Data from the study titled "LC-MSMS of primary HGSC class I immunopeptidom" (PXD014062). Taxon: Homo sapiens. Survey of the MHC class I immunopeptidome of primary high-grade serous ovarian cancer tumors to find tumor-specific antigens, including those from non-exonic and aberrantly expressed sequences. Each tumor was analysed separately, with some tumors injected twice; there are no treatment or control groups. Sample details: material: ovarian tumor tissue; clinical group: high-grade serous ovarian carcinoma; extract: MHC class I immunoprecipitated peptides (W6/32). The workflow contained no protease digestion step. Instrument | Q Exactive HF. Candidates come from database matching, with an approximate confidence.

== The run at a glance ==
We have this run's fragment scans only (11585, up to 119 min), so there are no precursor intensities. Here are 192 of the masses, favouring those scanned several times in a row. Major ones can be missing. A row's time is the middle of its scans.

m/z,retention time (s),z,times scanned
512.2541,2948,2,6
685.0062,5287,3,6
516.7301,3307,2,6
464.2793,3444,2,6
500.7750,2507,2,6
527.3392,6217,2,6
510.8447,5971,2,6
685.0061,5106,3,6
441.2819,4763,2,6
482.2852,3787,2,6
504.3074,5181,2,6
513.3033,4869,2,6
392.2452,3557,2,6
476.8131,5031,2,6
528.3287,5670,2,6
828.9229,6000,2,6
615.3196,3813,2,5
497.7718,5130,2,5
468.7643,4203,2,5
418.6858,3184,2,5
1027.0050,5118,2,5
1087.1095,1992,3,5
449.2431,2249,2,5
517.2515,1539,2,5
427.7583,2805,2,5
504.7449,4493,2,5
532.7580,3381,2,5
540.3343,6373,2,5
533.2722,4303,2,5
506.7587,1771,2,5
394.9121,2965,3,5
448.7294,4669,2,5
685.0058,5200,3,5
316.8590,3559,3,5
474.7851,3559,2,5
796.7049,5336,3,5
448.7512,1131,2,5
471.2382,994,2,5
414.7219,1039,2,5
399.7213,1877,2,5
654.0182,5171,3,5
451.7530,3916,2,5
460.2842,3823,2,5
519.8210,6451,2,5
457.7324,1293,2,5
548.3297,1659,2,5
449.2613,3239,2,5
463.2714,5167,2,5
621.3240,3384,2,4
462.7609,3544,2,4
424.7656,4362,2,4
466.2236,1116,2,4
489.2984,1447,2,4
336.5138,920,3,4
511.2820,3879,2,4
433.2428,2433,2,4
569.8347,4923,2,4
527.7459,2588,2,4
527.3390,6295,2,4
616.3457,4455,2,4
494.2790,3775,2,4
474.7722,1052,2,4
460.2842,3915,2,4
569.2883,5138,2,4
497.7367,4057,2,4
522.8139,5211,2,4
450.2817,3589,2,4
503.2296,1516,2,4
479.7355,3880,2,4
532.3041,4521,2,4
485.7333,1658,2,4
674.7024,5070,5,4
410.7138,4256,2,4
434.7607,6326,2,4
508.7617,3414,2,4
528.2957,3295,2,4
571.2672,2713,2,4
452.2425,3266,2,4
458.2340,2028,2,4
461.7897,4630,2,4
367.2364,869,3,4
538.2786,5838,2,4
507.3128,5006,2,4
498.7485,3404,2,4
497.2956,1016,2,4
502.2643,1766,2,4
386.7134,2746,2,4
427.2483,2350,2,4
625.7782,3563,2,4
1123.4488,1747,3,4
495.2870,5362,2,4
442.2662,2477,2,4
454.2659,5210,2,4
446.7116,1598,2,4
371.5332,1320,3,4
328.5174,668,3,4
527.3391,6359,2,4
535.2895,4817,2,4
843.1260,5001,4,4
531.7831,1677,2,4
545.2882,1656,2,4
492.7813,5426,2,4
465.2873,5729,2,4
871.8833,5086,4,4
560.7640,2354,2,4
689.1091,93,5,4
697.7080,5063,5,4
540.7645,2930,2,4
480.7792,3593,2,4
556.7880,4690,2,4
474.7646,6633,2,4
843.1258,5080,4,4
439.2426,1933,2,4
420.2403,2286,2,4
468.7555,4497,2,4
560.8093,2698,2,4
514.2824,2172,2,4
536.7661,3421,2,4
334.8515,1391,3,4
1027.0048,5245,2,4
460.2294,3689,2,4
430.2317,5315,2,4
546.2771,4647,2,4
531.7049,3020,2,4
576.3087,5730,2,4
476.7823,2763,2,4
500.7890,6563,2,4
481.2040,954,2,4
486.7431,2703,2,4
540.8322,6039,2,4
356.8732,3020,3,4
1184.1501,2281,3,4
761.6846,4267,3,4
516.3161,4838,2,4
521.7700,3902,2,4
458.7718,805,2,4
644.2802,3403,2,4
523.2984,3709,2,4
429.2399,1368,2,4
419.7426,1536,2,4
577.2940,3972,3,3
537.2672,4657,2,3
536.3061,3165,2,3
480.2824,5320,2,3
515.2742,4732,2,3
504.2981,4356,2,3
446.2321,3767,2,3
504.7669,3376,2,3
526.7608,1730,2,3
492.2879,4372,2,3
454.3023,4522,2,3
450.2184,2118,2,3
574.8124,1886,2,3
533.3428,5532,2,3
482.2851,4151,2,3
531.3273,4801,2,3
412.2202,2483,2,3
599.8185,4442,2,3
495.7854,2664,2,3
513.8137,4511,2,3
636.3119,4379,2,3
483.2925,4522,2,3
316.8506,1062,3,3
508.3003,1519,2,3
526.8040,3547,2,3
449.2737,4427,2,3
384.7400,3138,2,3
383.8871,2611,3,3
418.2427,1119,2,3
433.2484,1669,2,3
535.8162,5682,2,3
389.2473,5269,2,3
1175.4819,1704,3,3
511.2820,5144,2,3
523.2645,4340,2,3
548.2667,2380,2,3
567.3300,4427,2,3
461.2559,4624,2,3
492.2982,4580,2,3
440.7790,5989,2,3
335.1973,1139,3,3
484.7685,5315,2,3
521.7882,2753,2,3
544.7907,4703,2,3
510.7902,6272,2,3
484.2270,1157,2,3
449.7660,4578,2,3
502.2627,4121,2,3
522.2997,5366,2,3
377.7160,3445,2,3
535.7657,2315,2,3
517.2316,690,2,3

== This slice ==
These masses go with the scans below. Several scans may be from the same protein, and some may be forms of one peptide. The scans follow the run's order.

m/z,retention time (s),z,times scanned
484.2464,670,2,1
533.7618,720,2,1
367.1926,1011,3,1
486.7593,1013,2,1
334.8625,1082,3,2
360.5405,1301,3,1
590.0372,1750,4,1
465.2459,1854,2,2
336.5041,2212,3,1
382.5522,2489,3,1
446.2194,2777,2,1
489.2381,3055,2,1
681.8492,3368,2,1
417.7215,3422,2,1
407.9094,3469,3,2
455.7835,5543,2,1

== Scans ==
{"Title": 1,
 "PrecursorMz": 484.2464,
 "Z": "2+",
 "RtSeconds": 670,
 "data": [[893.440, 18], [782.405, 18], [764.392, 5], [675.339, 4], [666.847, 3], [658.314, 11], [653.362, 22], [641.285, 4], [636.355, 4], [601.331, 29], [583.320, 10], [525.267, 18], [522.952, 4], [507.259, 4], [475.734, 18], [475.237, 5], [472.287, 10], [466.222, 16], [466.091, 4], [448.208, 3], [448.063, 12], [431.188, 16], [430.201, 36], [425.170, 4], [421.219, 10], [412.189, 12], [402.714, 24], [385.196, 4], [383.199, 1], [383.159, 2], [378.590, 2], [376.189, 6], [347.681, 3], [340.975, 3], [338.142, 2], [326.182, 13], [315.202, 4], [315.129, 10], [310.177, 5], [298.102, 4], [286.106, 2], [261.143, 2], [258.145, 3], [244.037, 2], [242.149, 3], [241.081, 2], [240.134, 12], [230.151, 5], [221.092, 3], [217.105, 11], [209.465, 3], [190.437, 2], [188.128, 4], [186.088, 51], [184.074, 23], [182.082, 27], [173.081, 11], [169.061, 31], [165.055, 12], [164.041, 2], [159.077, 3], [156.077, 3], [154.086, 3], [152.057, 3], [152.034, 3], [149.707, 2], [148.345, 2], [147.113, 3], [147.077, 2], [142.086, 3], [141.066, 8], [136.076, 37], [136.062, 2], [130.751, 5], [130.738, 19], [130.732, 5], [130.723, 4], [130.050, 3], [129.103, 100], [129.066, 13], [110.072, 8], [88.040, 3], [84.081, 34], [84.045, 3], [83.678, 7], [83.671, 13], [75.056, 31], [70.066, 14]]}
Possible sequences: {"GQEKGGTKY": "very high, 99%"}
Ions assigned: 186.088 -> b2, 136.076 -> Y immonium, 84.081 -> K-NH3 immonium, 169.061 -> b2-NH3, 182.082 -> y1, 653.362 -> y6, 475.734 -> parent-NH3(2+), 525.267 -> y5, 782.405 -> y7, 893.440 -> y8-NH3, 658.314 -> b7, 315.129 -> b3, 764.392 -> y7-H2O, 475.237 -> parent-H2O(2+), 310.177 -> y2, 385.196 -> b8-NH3(2+), 641.285 -> b7-NH3, 507.259 -> y5-H2O, 298.102 -> b3-NH3, 84.045 -> E-H2O immonium

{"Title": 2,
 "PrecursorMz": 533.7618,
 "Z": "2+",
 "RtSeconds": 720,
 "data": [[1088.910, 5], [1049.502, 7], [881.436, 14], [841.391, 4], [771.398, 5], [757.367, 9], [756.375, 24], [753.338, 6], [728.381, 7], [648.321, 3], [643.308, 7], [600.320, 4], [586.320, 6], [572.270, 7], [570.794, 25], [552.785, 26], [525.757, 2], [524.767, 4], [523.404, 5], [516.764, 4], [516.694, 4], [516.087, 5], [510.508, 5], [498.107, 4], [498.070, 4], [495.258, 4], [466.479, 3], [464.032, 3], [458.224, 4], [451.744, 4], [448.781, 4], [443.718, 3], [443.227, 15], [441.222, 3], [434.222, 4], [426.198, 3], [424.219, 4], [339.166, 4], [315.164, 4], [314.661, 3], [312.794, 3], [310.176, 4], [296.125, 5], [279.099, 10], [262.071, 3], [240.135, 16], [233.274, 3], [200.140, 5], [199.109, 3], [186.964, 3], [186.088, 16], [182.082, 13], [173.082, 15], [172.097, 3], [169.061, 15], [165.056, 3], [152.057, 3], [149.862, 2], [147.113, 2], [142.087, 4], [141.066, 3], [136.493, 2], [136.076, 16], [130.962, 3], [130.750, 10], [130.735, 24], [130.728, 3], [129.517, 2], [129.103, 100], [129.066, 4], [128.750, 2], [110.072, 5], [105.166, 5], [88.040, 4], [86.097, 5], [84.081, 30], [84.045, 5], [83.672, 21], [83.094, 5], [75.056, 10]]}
Possible sequences: {"GQKEEAKNY": "very high, 99%"}
Ions assigned: 84.081 -> K-NH3 immonium, 186.088 -> b2, 136.076 -> Y immonium, 443.227 -> b4, 169.061 -> b2-NH3, 881.436 -> y7, 182.082 -> y1, 279.099 -> y2-NH3, 643.308 -> b6, 572.270 -> b5, 753.338 -> y6, 84.045 -> E-H2O immonium, 296.125 -> y2, 771.398 -> b7, 458.224 -> int(KEEA), 495.258 -> y4, 424.219 -> y3, 434.222 -> b8-H2O(2+), 426.198 -> b4-NH3, 441.222 -> y7(2+)

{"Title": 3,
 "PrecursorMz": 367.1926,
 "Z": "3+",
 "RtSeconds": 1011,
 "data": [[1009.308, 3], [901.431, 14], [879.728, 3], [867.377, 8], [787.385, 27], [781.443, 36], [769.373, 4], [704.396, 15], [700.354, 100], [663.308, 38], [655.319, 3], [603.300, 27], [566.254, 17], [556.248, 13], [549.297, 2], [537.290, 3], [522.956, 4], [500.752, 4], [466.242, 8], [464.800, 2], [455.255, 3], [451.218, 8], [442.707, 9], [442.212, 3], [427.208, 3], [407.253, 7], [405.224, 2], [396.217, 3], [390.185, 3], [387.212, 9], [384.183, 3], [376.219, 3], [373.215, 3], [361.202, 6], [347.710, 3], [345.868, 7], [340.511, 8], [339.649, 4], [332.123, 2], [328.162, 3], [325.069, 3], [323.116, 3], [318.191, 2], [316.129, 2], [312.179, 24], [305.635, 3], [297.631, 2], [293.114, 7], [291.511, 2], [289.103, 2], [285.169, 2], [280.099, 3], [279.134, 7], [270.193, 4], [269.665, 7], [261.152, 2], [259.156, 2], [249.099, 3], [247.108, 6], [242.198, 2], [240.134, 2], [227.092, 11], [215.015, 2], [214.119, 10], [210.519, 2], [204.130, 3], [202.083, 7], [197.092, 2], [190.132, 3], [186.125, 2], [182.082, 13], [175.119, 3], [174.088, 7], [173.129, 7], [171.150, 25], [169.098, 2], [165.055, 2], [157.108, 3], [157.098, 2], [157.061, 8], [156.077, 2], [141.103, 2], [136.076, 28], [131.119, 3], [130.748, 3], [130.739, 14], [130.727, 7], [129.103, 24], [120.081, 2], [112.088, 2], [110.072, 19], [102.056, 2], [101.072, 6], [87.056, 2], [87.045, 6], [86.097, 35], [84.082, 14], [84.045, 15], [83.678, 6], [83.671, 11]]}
Possible sequences: {"VVNSPHRQY": "very high, 99%"}
Ions assigned: 700.354 -> y5, 136.076 -> Y immonium, 603.300 -> y4, 787.385 -> y6, 171.150 -> a2, 110.072 -> H immonium, 84.045 -> Q-NH3 immonium, 901.431 -> y7, 182.082 -> y1, 442.707 -> y7-NH3(2+), 466.242 -> y3, 451.218 -> y7(2+), 293.114 -> y2-NH3, 101.072 -> Q immonium, 769.373 -> y6-H2O, 500.752 -> y8(2+), 442.212 -> y7-H2O(2+), 87.056 -> N immonium, 112.088 -> R-NH3 immonium

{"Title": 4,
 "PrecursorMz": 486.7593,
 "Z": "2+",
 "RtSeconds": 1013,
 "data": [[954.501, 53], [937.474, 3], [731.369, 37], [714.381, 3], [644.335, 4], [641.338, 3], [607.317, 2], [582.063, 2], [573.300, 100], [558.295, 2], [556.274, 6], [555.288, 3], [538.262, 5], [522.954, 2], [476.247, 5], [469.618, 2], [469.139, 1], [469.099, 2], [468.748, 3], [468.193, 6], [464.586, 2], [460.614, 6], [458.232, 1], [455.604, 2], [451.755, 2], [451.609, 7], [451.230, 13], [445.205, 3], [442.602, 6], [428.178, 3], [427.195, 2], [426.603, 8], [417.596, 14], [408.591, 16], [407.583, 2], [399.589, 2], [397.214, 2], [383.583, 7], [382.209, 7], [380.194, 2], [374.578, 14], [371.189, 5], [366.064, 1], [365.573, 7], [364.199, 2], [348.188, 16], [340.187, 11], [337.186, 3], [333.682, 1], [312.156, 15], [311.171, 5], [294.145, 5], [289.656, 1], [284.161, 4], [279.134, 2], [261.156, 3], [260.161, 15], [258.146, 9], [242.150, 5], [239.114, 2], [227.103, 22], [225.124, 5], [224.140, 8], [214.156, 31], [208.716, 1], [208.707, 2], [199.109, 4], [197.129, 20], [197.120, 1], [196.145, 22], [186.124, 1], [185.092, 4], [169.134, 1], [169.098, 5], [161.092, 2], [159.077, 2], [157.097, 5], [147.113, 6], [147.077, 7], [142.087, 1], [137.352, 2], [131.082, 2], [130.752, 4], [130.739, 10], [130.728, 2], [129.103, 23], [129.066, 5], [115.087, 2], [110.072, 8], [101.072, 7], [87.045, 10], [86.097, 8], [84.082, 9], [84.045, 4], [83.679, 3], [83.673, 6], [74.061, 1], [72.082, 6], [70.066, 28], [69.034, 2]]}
Possible sequences: {"QISAPQSNK": "very high, 99%"}
Ions assigned: 573.300 -> y5, 731.369 -> y7, 214.156 -> a2, 70.066 -> P immonium, 129.103 -> y1-H2O, 348.188 -> y3, 312.156 -> b3-NH3, 84.082 -> K-NH3 immonium, 86.097 -> L/I immonium, 224.140 -> b2-H2O, 101.072 -> a1, 382.209 -> b4-H2O, 147.113 -> y1, 556.274 -> y5-NH3, 242.150 -> b2, 476.247 -> y4, 225.124 -> b2-NH3, 311.171 -> b3-H2O, 644.335 -> y6, 84.045 -> Q-NH3 immonium, 261.156 -> y2, 555.288 -> y5-H2O, 607.317 -> b6-H2O, 427.195 -> int(PQSN), 458.232 -> y4-H2O

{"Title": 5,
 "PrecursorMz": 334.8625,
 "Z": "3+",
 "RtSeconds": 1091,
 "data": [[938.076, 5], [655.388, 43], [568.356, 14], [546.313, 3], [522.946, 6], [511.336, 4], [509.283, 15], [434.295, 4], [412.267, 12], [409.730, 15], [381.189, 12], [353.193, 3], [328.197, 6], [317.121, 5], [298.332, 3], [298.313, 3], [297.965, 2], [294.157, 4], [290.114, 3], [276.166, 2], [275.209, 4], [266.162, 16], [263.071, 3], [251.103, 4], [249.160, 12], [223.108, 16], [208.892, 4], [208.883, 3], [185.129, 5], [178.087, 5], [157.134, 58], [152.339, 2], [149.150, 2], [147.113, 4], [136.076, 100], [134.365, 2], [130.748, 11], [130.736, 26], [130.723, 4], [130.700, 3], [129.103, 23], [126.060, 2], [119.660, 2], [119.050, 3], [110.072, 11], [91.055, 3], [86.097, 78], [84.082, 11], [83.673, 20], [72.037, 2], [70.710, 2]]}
Possible sequences: {"ALYSGVHKK": "very high, 99%"}
Ions assigned: 136.076 -> Y immonium, 86.097 -> L/I immonium, 157.134 -> a2, 655.388 -> y6, 129.103 -> y1-H2O, 266.162 -> int(HK), 223.108 -> int(YS-CO), 409.730 -> y7(2+), 568.356 -> y5, 381.189 -> int(SGVH), 412.267 -> y3, 110.072 -> H immonium, 84.082 -> K-NH3 immonium, 328.197 -> y6(2+), 185.129 -> b2, 147.113 -> y1, 511.336 -> y4, 275.209 -> y2, 294.157 -> int(GVH), 251.103 -> int(YS), 276.166 -> y5-NH3(2+)

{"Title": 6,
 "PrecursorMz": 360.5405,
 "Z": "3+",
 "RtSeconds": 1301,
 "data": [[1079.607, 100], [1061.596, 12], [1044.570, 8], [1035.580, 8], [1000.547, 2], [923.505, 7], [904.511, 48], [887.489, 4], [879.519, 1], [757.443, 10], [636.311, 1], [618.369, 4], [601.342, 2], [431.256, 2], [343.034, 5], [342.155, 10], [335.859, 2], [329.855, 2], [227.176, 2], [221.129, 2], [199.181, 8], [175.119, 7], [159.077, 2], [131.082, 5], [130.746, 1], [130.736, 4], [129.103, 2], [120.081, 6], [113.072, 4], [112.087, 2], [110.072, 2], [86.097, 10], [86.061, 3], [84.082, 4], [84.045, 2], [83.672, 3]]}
Possible sequences: {"GTFRSSIRR": "high, 90%"}
Ions assigned: 1079.607 -> parent, 904.511 -> y7-NH3, 757.443 -> y6-NH3, 86.097 -> L/I immonium, 175.119 -> y1, 120.081 -> F immonium, 131.082 -> a2, 618.369 -> y5, 887.489 -> b8-H2O, 112.087 -> R-NH3 immonium, 159.077 -> b2, 601.342 -> y5-NH3, 636.311 -> b6

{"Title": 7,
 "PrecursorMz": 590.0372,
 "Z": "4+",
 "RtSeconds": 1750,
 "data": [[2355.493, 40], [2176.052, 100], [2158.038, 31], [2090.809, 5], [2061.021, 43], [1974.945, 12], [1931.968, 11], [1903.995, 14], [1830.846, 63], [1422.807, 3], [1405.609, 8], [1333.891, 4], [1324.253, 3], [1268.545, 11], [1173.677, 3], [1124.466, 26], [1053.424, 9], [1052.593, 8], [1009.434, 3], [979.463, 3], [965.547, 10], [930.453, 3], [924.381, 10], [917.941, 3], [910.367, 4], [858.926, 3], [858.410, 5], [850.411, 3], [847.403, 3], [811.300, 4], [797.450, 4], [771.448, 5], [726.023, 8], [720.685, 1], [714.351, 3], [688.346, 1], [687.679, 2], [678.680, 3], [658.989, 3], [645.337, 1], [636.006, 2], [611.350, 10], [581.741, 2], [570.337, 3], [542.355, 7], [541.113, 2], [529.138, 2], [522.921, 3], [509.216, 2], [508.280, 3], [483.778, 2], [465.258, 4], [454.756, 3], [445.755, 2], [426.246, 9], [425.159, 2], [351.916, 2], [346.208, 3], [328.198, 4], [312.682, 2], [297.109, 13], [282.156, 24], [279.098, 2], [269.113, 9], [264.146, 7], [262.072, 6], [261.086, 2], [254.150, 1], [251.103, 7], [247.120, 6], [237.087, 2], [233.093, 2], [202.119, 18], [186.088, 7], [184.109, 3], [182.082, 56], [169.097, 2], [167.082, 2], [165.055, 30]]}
Possible sequences: no reliable match

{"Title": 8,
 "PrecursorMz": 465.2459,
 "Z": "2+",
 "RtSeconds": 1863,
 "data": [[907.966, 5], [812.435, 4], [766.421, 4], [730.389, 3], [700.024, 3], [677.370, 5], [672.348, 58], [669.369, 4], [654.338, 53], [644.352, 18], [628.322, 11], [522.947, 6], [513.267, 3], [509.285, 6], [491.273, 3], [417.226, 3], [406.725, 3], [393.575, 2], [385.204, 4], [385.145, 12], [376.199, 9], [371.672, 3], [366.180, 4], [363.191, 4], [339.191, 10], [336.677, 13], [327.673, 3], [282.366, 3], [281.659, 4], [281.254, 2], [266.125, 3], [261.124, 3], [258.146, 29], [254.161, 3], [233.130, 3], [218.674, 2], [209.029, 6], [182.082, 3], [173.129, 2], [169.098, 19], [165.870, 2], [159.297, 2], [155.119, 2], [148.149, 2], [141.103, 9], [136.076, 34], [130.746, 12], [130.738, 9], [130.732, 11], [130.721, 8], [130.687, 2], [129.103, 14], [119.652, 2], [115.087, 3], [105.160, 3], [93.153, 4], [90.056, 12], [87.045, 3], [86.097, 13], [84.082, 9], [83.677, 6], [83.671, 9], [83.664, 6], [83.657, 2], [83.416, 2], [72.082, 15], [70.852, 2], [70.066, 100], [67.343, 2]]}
Possible sequences: {"YPRPGTPAA": "very high, 99%"}
Ions assigned: 70.066 -> P immonium, 672.348 -> b6, 654.338 -> b6-H2O, 136.076 -> Y immonium, 258.146 -> y3, 169.098 -> int(PA), 644.352 -> a6, 336.677 -> b6(2+), 90.056 -> y1, 141.103 -> int(PA-CO), 376.199 -> b7-H2O(2+), 509.285 -> int(PRPGT), 385.204 -> b7(2+), 669.369 -> y7, 766.421 -> y8, 233.130 -> a2, 513.267 -> y6, 327.673 -> b6-H2O(2+), 417.226 -> b3, 254.161 -> int(PR), 261.124 -> b2

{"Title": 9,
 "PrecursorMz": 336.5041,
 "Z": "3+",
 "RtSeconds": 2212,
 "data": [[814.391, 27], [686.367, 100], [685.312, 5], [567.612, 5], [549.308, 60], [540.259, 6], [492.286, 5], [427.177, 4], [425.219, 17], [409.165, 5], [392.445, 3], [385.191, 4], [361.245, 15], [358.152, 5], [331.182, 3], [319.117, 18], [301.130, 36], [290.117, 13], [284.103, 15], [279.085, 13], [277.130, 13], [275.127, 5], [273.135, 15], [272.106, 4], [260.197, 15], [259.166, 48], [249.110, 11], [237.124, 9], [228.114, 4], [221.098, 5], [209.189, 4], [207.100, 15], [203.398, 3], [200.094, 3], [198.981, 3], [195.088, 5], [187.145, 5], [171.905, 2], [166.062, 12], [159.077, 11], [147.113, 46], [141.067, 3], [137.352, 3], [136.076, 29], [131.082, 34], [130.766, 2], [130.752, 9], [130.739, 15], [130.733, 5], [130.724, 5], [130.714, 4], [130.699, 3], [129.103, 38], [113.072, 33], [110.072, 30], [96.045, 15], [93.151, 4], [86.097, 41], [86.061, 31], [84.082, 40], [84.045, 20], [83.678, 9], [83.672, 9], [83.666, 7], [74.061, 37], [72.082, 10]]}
Possible sequences: {"GTYHGMTLK": "very high, 99%"}
Ions assigned: 686.367 -> y6, 549.308 -> y5, 147.113 -> y1, 86.097 -> L/I immonium, 84.082 -> K-NH3 immonium, 129.103 -> y1-H2O, 74.061 -> y1(2+), 301.130 -> int(YH), 131.082 -> a2, 110.072 -> H immonium, 136.076 -> Y immonium, 425.219 -> y7(2+), 260.197 -> y2, 361.245 -> y3, 273.135 -> int(YH-CO), 290.117 -> int(GMT), 159.077 -> b2, 195.088 -> int(HG), 358.152 -> int(YHG), 221.098 -> b4-H2O(2+), 492.286 -> y4, 272.106 -> int(GMT-H2O), 427.177 -> int(HGMT), 141.067 -> b2-H2O

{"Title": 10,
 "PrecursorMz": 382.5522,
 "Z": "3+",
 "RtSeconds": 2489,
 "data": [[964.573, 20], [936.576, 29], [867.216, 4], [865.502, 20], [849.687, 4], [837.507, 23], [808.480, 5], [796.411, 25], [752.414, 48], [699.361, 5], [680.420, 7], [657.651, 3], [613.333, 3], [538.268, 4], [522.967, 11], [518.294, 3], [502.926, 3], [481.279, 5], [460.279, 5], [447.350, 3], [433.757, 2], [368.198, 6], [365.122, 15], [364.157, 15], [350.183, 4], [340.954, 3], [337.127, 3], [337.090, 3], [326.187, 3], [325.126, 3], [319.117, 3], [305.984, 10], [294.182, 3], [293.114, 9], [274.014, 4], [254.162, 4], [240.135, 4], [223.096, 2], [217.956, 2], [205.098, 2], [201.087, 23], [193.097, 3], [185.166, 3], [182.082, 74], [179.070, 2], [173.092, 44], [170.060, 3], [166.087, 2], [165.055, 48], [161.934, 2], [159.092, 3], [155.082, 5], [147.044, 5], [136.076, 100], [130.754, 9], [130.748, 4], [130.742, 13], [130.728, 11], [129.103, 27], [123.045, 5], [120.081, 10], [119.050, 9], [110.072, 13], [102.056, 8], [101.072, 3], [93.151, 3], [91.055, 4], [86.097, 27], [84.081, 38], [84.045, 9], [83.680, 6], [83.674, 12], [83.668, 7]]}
Possible sequences: {"KQQNPRLVY": "low, 55%"}
Ions assigned: 136.076 -> Y immonium, 182.082 -> y1, 752.414 -> b6, 84.081 -> K-NH3 immonium, 936.576 -> a8, 86.097 -> L/I immonium, 837.507 -> a7, 865.502 -> b7, 964.573 -> b8, 84.045 -> Q-NH3 immonium, 368.198 -> b3-NH3, 240.135 -> b2-NH3, 101.072 -> Q immonium

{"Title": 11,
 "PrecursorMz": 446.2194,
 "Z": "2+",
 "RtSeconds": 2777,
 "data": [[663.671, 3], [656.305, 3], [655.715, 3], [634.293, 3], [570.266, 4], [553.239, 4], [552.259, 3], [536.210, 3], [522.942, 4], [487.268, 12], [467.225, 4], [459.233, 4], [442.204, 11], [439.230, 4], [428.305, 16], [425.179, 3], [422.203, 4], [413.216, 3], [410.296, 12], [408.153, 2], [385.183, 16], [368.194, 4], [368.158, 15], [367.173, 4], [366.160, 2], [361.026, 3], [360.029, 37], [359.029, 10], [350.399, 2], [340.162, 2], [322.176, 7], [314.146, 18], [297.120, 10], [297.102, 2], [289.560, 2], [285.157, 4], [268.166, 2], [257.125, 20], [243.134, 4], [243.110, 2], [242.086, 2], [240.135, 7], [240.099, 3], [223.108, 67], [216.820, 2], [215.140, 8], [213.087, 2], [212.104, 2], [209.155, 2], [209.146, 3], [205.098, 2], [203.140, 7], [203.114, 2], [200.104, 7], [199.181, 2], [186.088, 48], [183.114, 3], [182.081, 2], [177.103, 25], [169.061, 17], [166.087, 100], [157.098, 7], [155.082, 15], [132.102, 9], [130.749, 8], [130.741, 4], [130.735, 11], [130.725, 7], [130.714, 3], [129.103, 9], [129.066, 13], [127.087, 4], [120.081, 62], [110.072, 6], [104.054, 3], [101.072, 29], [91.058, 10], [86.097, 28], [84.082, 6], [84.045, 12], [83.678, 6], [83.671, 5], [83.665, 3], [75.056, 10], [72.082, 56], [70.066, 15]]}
Possible sequences: {"GQQAGQVGF": "very high, 99%"}
Ions assigned: 166.087 -> y1, 223.108 -> y2, 120.081 -> F immonium, 72.082 -> V immonium, 186.088 -> b2, 101.072 -> Q immonium, 257.125 -> int(QQ), 314.146 -> b3, 169.061 -> b2-NH3, 385.183 -> b4, 368.158 -> b4-NH3, 129.066 -> int(AG), 84.045 -> Q-NH3 immonium, 442.204 -> b5, 297.120 -> b3-NH3, 129.103 -> int(VG-CO), 322.176 -> y3, 200.104 -> int(QA), 157.098 -> int(VG), 285.157 -> int(GQV), 367.173 -> b4-H2O, 570.266 -> b6, 553.239 -> b6-NH3, 425.179 -> b5-NH3, 552.259 -> b6-H2O, 205.098 -> y2-H2O

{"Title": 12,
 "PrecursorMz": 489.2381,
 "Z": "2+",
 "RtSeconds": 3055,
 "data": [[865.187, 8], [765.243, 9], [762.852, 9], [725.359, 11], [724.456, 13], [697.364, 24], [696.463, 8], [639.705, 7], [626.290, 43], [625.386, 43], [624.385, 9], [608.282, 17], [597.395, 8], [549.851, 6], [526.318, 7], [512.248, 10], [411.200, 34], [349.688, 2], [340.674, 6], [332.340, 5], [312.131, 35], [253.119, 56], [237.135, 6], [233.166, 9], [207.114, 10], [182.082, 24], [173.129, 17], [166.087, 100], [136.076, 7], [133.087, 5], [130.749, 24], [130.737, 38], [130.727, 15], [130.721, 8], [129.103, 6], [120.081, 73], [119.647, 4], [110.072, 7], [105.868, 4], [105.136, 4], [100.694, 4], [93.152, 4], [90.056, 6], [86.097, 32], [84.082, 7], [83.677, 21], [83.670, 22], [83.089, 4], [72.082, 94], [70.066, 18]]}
Possible sequences: {"SSHVTNVSF": "very high, 99%"}
Ions assigned: 166.087 -> y1, 72.082 -> V immonium, 120.081 -> F immonium, 253.119 -> y2, 626.290 -> b6, 312.131 -> b3, 411.200 -> b4, 697.364 -> a7, 608.282 -> b6-H2O, 725.359 -> b7, 512.248 -> b5, 110.072 -> H immonium, 237.135 -> int(HV)

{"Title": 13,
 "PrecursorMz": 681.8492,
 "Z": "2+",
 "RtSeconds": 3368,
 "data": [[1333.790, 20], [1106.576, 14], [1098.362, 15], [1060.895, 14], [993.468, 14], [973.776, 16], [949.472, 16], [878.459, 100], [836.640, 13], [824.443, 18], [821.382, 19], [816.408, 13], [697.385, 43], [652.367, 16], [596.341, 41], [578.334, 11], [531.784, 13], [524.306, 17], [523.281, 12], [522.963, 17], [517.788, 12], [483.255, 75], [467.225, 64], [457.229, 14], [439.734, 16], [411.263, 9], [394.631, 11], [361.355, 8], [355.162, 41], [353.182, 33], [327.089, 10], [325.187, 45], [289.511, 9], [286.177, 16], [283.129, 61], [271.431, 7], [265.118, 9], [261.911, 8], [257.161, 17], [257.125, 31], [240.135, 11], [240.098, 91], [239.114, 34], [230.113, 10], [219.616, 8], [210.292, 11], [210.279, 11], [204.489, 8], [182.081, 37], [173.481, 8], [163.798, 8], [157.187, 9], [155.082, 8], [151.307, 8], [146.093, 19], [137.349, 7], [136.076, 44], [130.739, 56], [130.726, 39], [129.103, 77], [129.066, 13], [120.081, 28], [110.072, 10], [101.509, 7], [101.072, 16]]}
Possible sequences: {"QQLDPEQKITY": "very high, 99%"}
Ions assigned: 878.459 -> y7, 240.098 -> b2-NH3, 483.255 -> int(PEQK), 467.225 -> b4-H2O, 283.129 -> y2, 136.076 -> Y immonium, 697.385 -> int(PEQKIT), 596.341 -> int(PEQKI), 355.162 -> int(PEQ), 182.081 -> y1, 239.114 -> b2-H2O, 353.182 -> b3-NH3, 257.125 -> b2, 821.382 -> b7-H2O, 524.306 -> y4, 257.161 -> int(QK), 101.072 -> a1, 439.734 -> y7(2+), 652.367 -> y5, 949.472 -> b8-H2O, 1106.576 -> y9, 531.784 -> b9-H2O(2+), 265.118 -> y2-H2O

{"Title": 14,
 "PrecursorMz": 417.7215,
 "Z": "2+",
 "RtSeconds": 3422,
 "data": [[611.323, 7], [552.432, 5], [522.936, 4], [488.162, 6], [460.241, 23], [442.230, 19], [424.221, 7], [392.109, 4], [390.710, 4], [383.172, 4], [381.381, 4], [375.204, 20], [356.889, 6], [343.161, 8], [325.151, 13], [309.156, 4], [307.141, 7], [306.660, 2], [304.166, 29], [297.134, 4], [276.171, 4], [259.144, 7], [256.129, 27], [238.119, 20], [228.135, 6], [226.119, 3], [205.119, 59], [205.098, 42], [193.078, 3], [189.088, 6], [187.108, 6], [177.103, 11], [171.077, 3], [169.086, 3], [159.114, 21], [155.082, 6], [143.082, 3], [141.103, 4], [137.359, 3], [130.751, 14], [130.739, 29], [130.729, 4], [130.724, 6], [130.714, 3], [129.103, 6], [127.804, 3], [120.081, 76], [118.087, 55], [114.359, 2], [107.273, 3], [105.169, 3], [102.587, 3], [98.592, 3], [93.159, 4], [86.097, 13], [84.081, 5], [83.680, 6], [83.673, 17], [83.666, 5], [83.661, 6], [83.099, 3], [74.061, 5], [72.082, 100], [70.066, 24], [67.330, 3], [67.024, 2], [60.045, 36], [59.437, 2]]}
Possible sequences: {"FGVAPGTSV": "moderate, 80%"}
Ions assigned: 72.082 -> V immonium, 120.081 -> F immonium, 205.119 -> y2, 118.087 -> y1, 205.098 -> b2, 60.045 -> S immonium, 304.166 -> b3, 256.129 -> int(PGT), 70.066 -> P immonium, 460.241 -> y5, 238.119 -> int(PGT-H2O), 375.204 -> b4, 442.230 -> y5-H2O, 177.103 -> a2, 343.161 -> int(PGTS), 189.088 -> int(TS), 155.082 -> int(PG), 228.135 -> int(GVA), 187.108 -> y2-H2O, 74.061 -> T immonium, 276.171 -> a3, 171.077 -> int(TS-H2O), 226.119 -> int(APG)

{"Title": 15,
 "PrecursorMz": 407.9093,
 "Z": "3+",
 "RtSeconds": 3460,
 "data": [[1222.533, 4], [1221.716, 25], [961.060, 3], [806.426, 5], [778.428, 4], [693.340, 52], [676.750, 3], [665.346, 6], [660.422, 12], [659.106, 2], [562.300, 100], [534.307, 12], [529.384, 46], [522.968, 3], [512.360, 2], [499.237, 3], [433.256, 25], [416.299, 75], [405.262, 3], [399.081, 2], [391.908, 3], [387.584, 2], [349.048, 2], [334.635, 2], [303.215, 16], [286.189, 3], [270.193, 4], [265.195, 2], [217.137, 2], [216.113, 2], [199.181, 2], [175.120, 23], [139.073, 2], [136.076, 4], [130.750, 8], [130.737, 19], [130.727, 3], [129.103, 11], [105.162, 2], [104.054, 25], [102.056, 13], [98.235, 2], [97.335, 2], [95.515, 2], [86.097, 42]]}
Possible sequences: {"RLYEMILKR": "very high, 99%"}
Ions assigned: 562.300 -> b4, 416.299 -> y3, 693.340 -> b5, 529.384 -> y4, 86.097 -> L/I immonium, 433.256 -> b3, 104.054 -> M immonium, 1221.716 -> parent, 175.120 -> y1, 303.215 -> y2, 102.056 -> E immonium, 534.307 -> a4, 660.422 -> y5, 665.346 -> a5, 806.426 -> b6, 270.193 -> b2, 778.428 -> a6, 136.076 -> Y immonium, 405.262 -> a3, 286.189 -> y2-NH3, 512.360 -> y4-NH3, 265.195 -> y4(2+)

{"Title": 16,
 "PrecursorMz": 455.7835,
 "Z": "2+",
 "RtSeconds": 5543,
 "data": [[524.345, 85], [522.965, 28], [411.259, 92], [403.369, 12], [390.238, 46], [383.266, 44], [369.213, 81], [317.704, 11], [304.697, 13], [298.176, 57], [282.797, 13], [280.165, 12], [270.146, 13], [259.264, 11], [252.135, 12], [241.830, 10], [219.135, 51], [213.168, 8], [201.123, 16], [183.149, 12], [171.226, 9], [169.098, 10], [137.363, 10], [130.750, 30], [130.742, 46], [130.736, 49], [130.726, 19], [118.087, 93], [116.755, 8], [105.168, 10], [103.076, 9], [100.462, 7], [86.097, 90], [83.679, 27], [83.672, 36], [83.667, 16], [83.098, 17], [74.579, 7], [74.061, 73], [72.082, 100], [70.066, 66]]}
Possible sequences: {"IPSLLPATV": "very high, 98%"}
Ions assigned: 72.082 -> V immonium, 118.087 -> y1, 411.259 -> b4, 86.097 -> L/I immonium, 524.345 -> b5, 369.213 -> y4-H2O, 74.061 -> T immonium, 70.066 -> P immonium, 298.176 -> b3, 219.135 -> y2, 383.266 -> a4, 201.123 -> y2-H2O, 270.146 -> int(PAT), 183.149 -> a2, 252.135 -> int(PAT-H2O), 280.165 -> b3-H2O, 169.098 -> int(PA)

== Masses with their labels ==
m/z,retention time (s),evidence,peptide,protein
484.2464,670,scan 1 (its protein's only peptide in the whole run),GQEKGGTKY,DEAF1 (rests on one peptide)
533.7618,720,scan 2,GQKEEAKNY,SPART
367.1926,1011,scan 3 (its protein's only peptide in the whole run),VVNSPHRQY,SLC25A32 (rests on one peptide)
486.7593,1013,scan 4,QISAPQSNK,NUP93
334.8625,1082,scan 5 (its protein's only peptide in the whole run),ALYSGVHKK,SASH1 (rests on one peptide)
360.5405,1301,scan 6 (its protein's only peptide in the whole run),GTFRSSIRR,FXYD1 (rests on one peptide)
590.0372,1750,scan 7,unknown,-
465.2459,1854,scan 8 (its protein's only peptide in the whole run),YPRPGTPAA,CDKAL1 (rests on one peptide)
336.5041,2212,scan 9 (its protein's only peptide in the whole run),GTYHGMTLK,CDC73 (rests on one peptide)
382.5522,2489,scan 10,KQQNPRLVY (uncertain),"PDXK, if the peptide is right"
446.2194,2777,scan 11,GQQAGQVGF,NFIA
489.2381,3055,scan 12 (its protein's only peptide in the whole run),SSHVTNVSF,EML4 (rests on one peptide)
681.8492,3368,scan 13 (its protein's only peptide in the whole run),QQLDPEQKITY,ZNF12 (rests on one peptide)
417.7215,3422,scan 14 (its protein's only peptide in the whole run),FGVAPGTSV (uncertain),"PCK1, if the peptide is right (rests on one peptide)"
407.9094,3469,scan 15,RLYEMILKR,ARL4D
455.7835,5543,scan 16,IPSLLPATV,PPFIBP1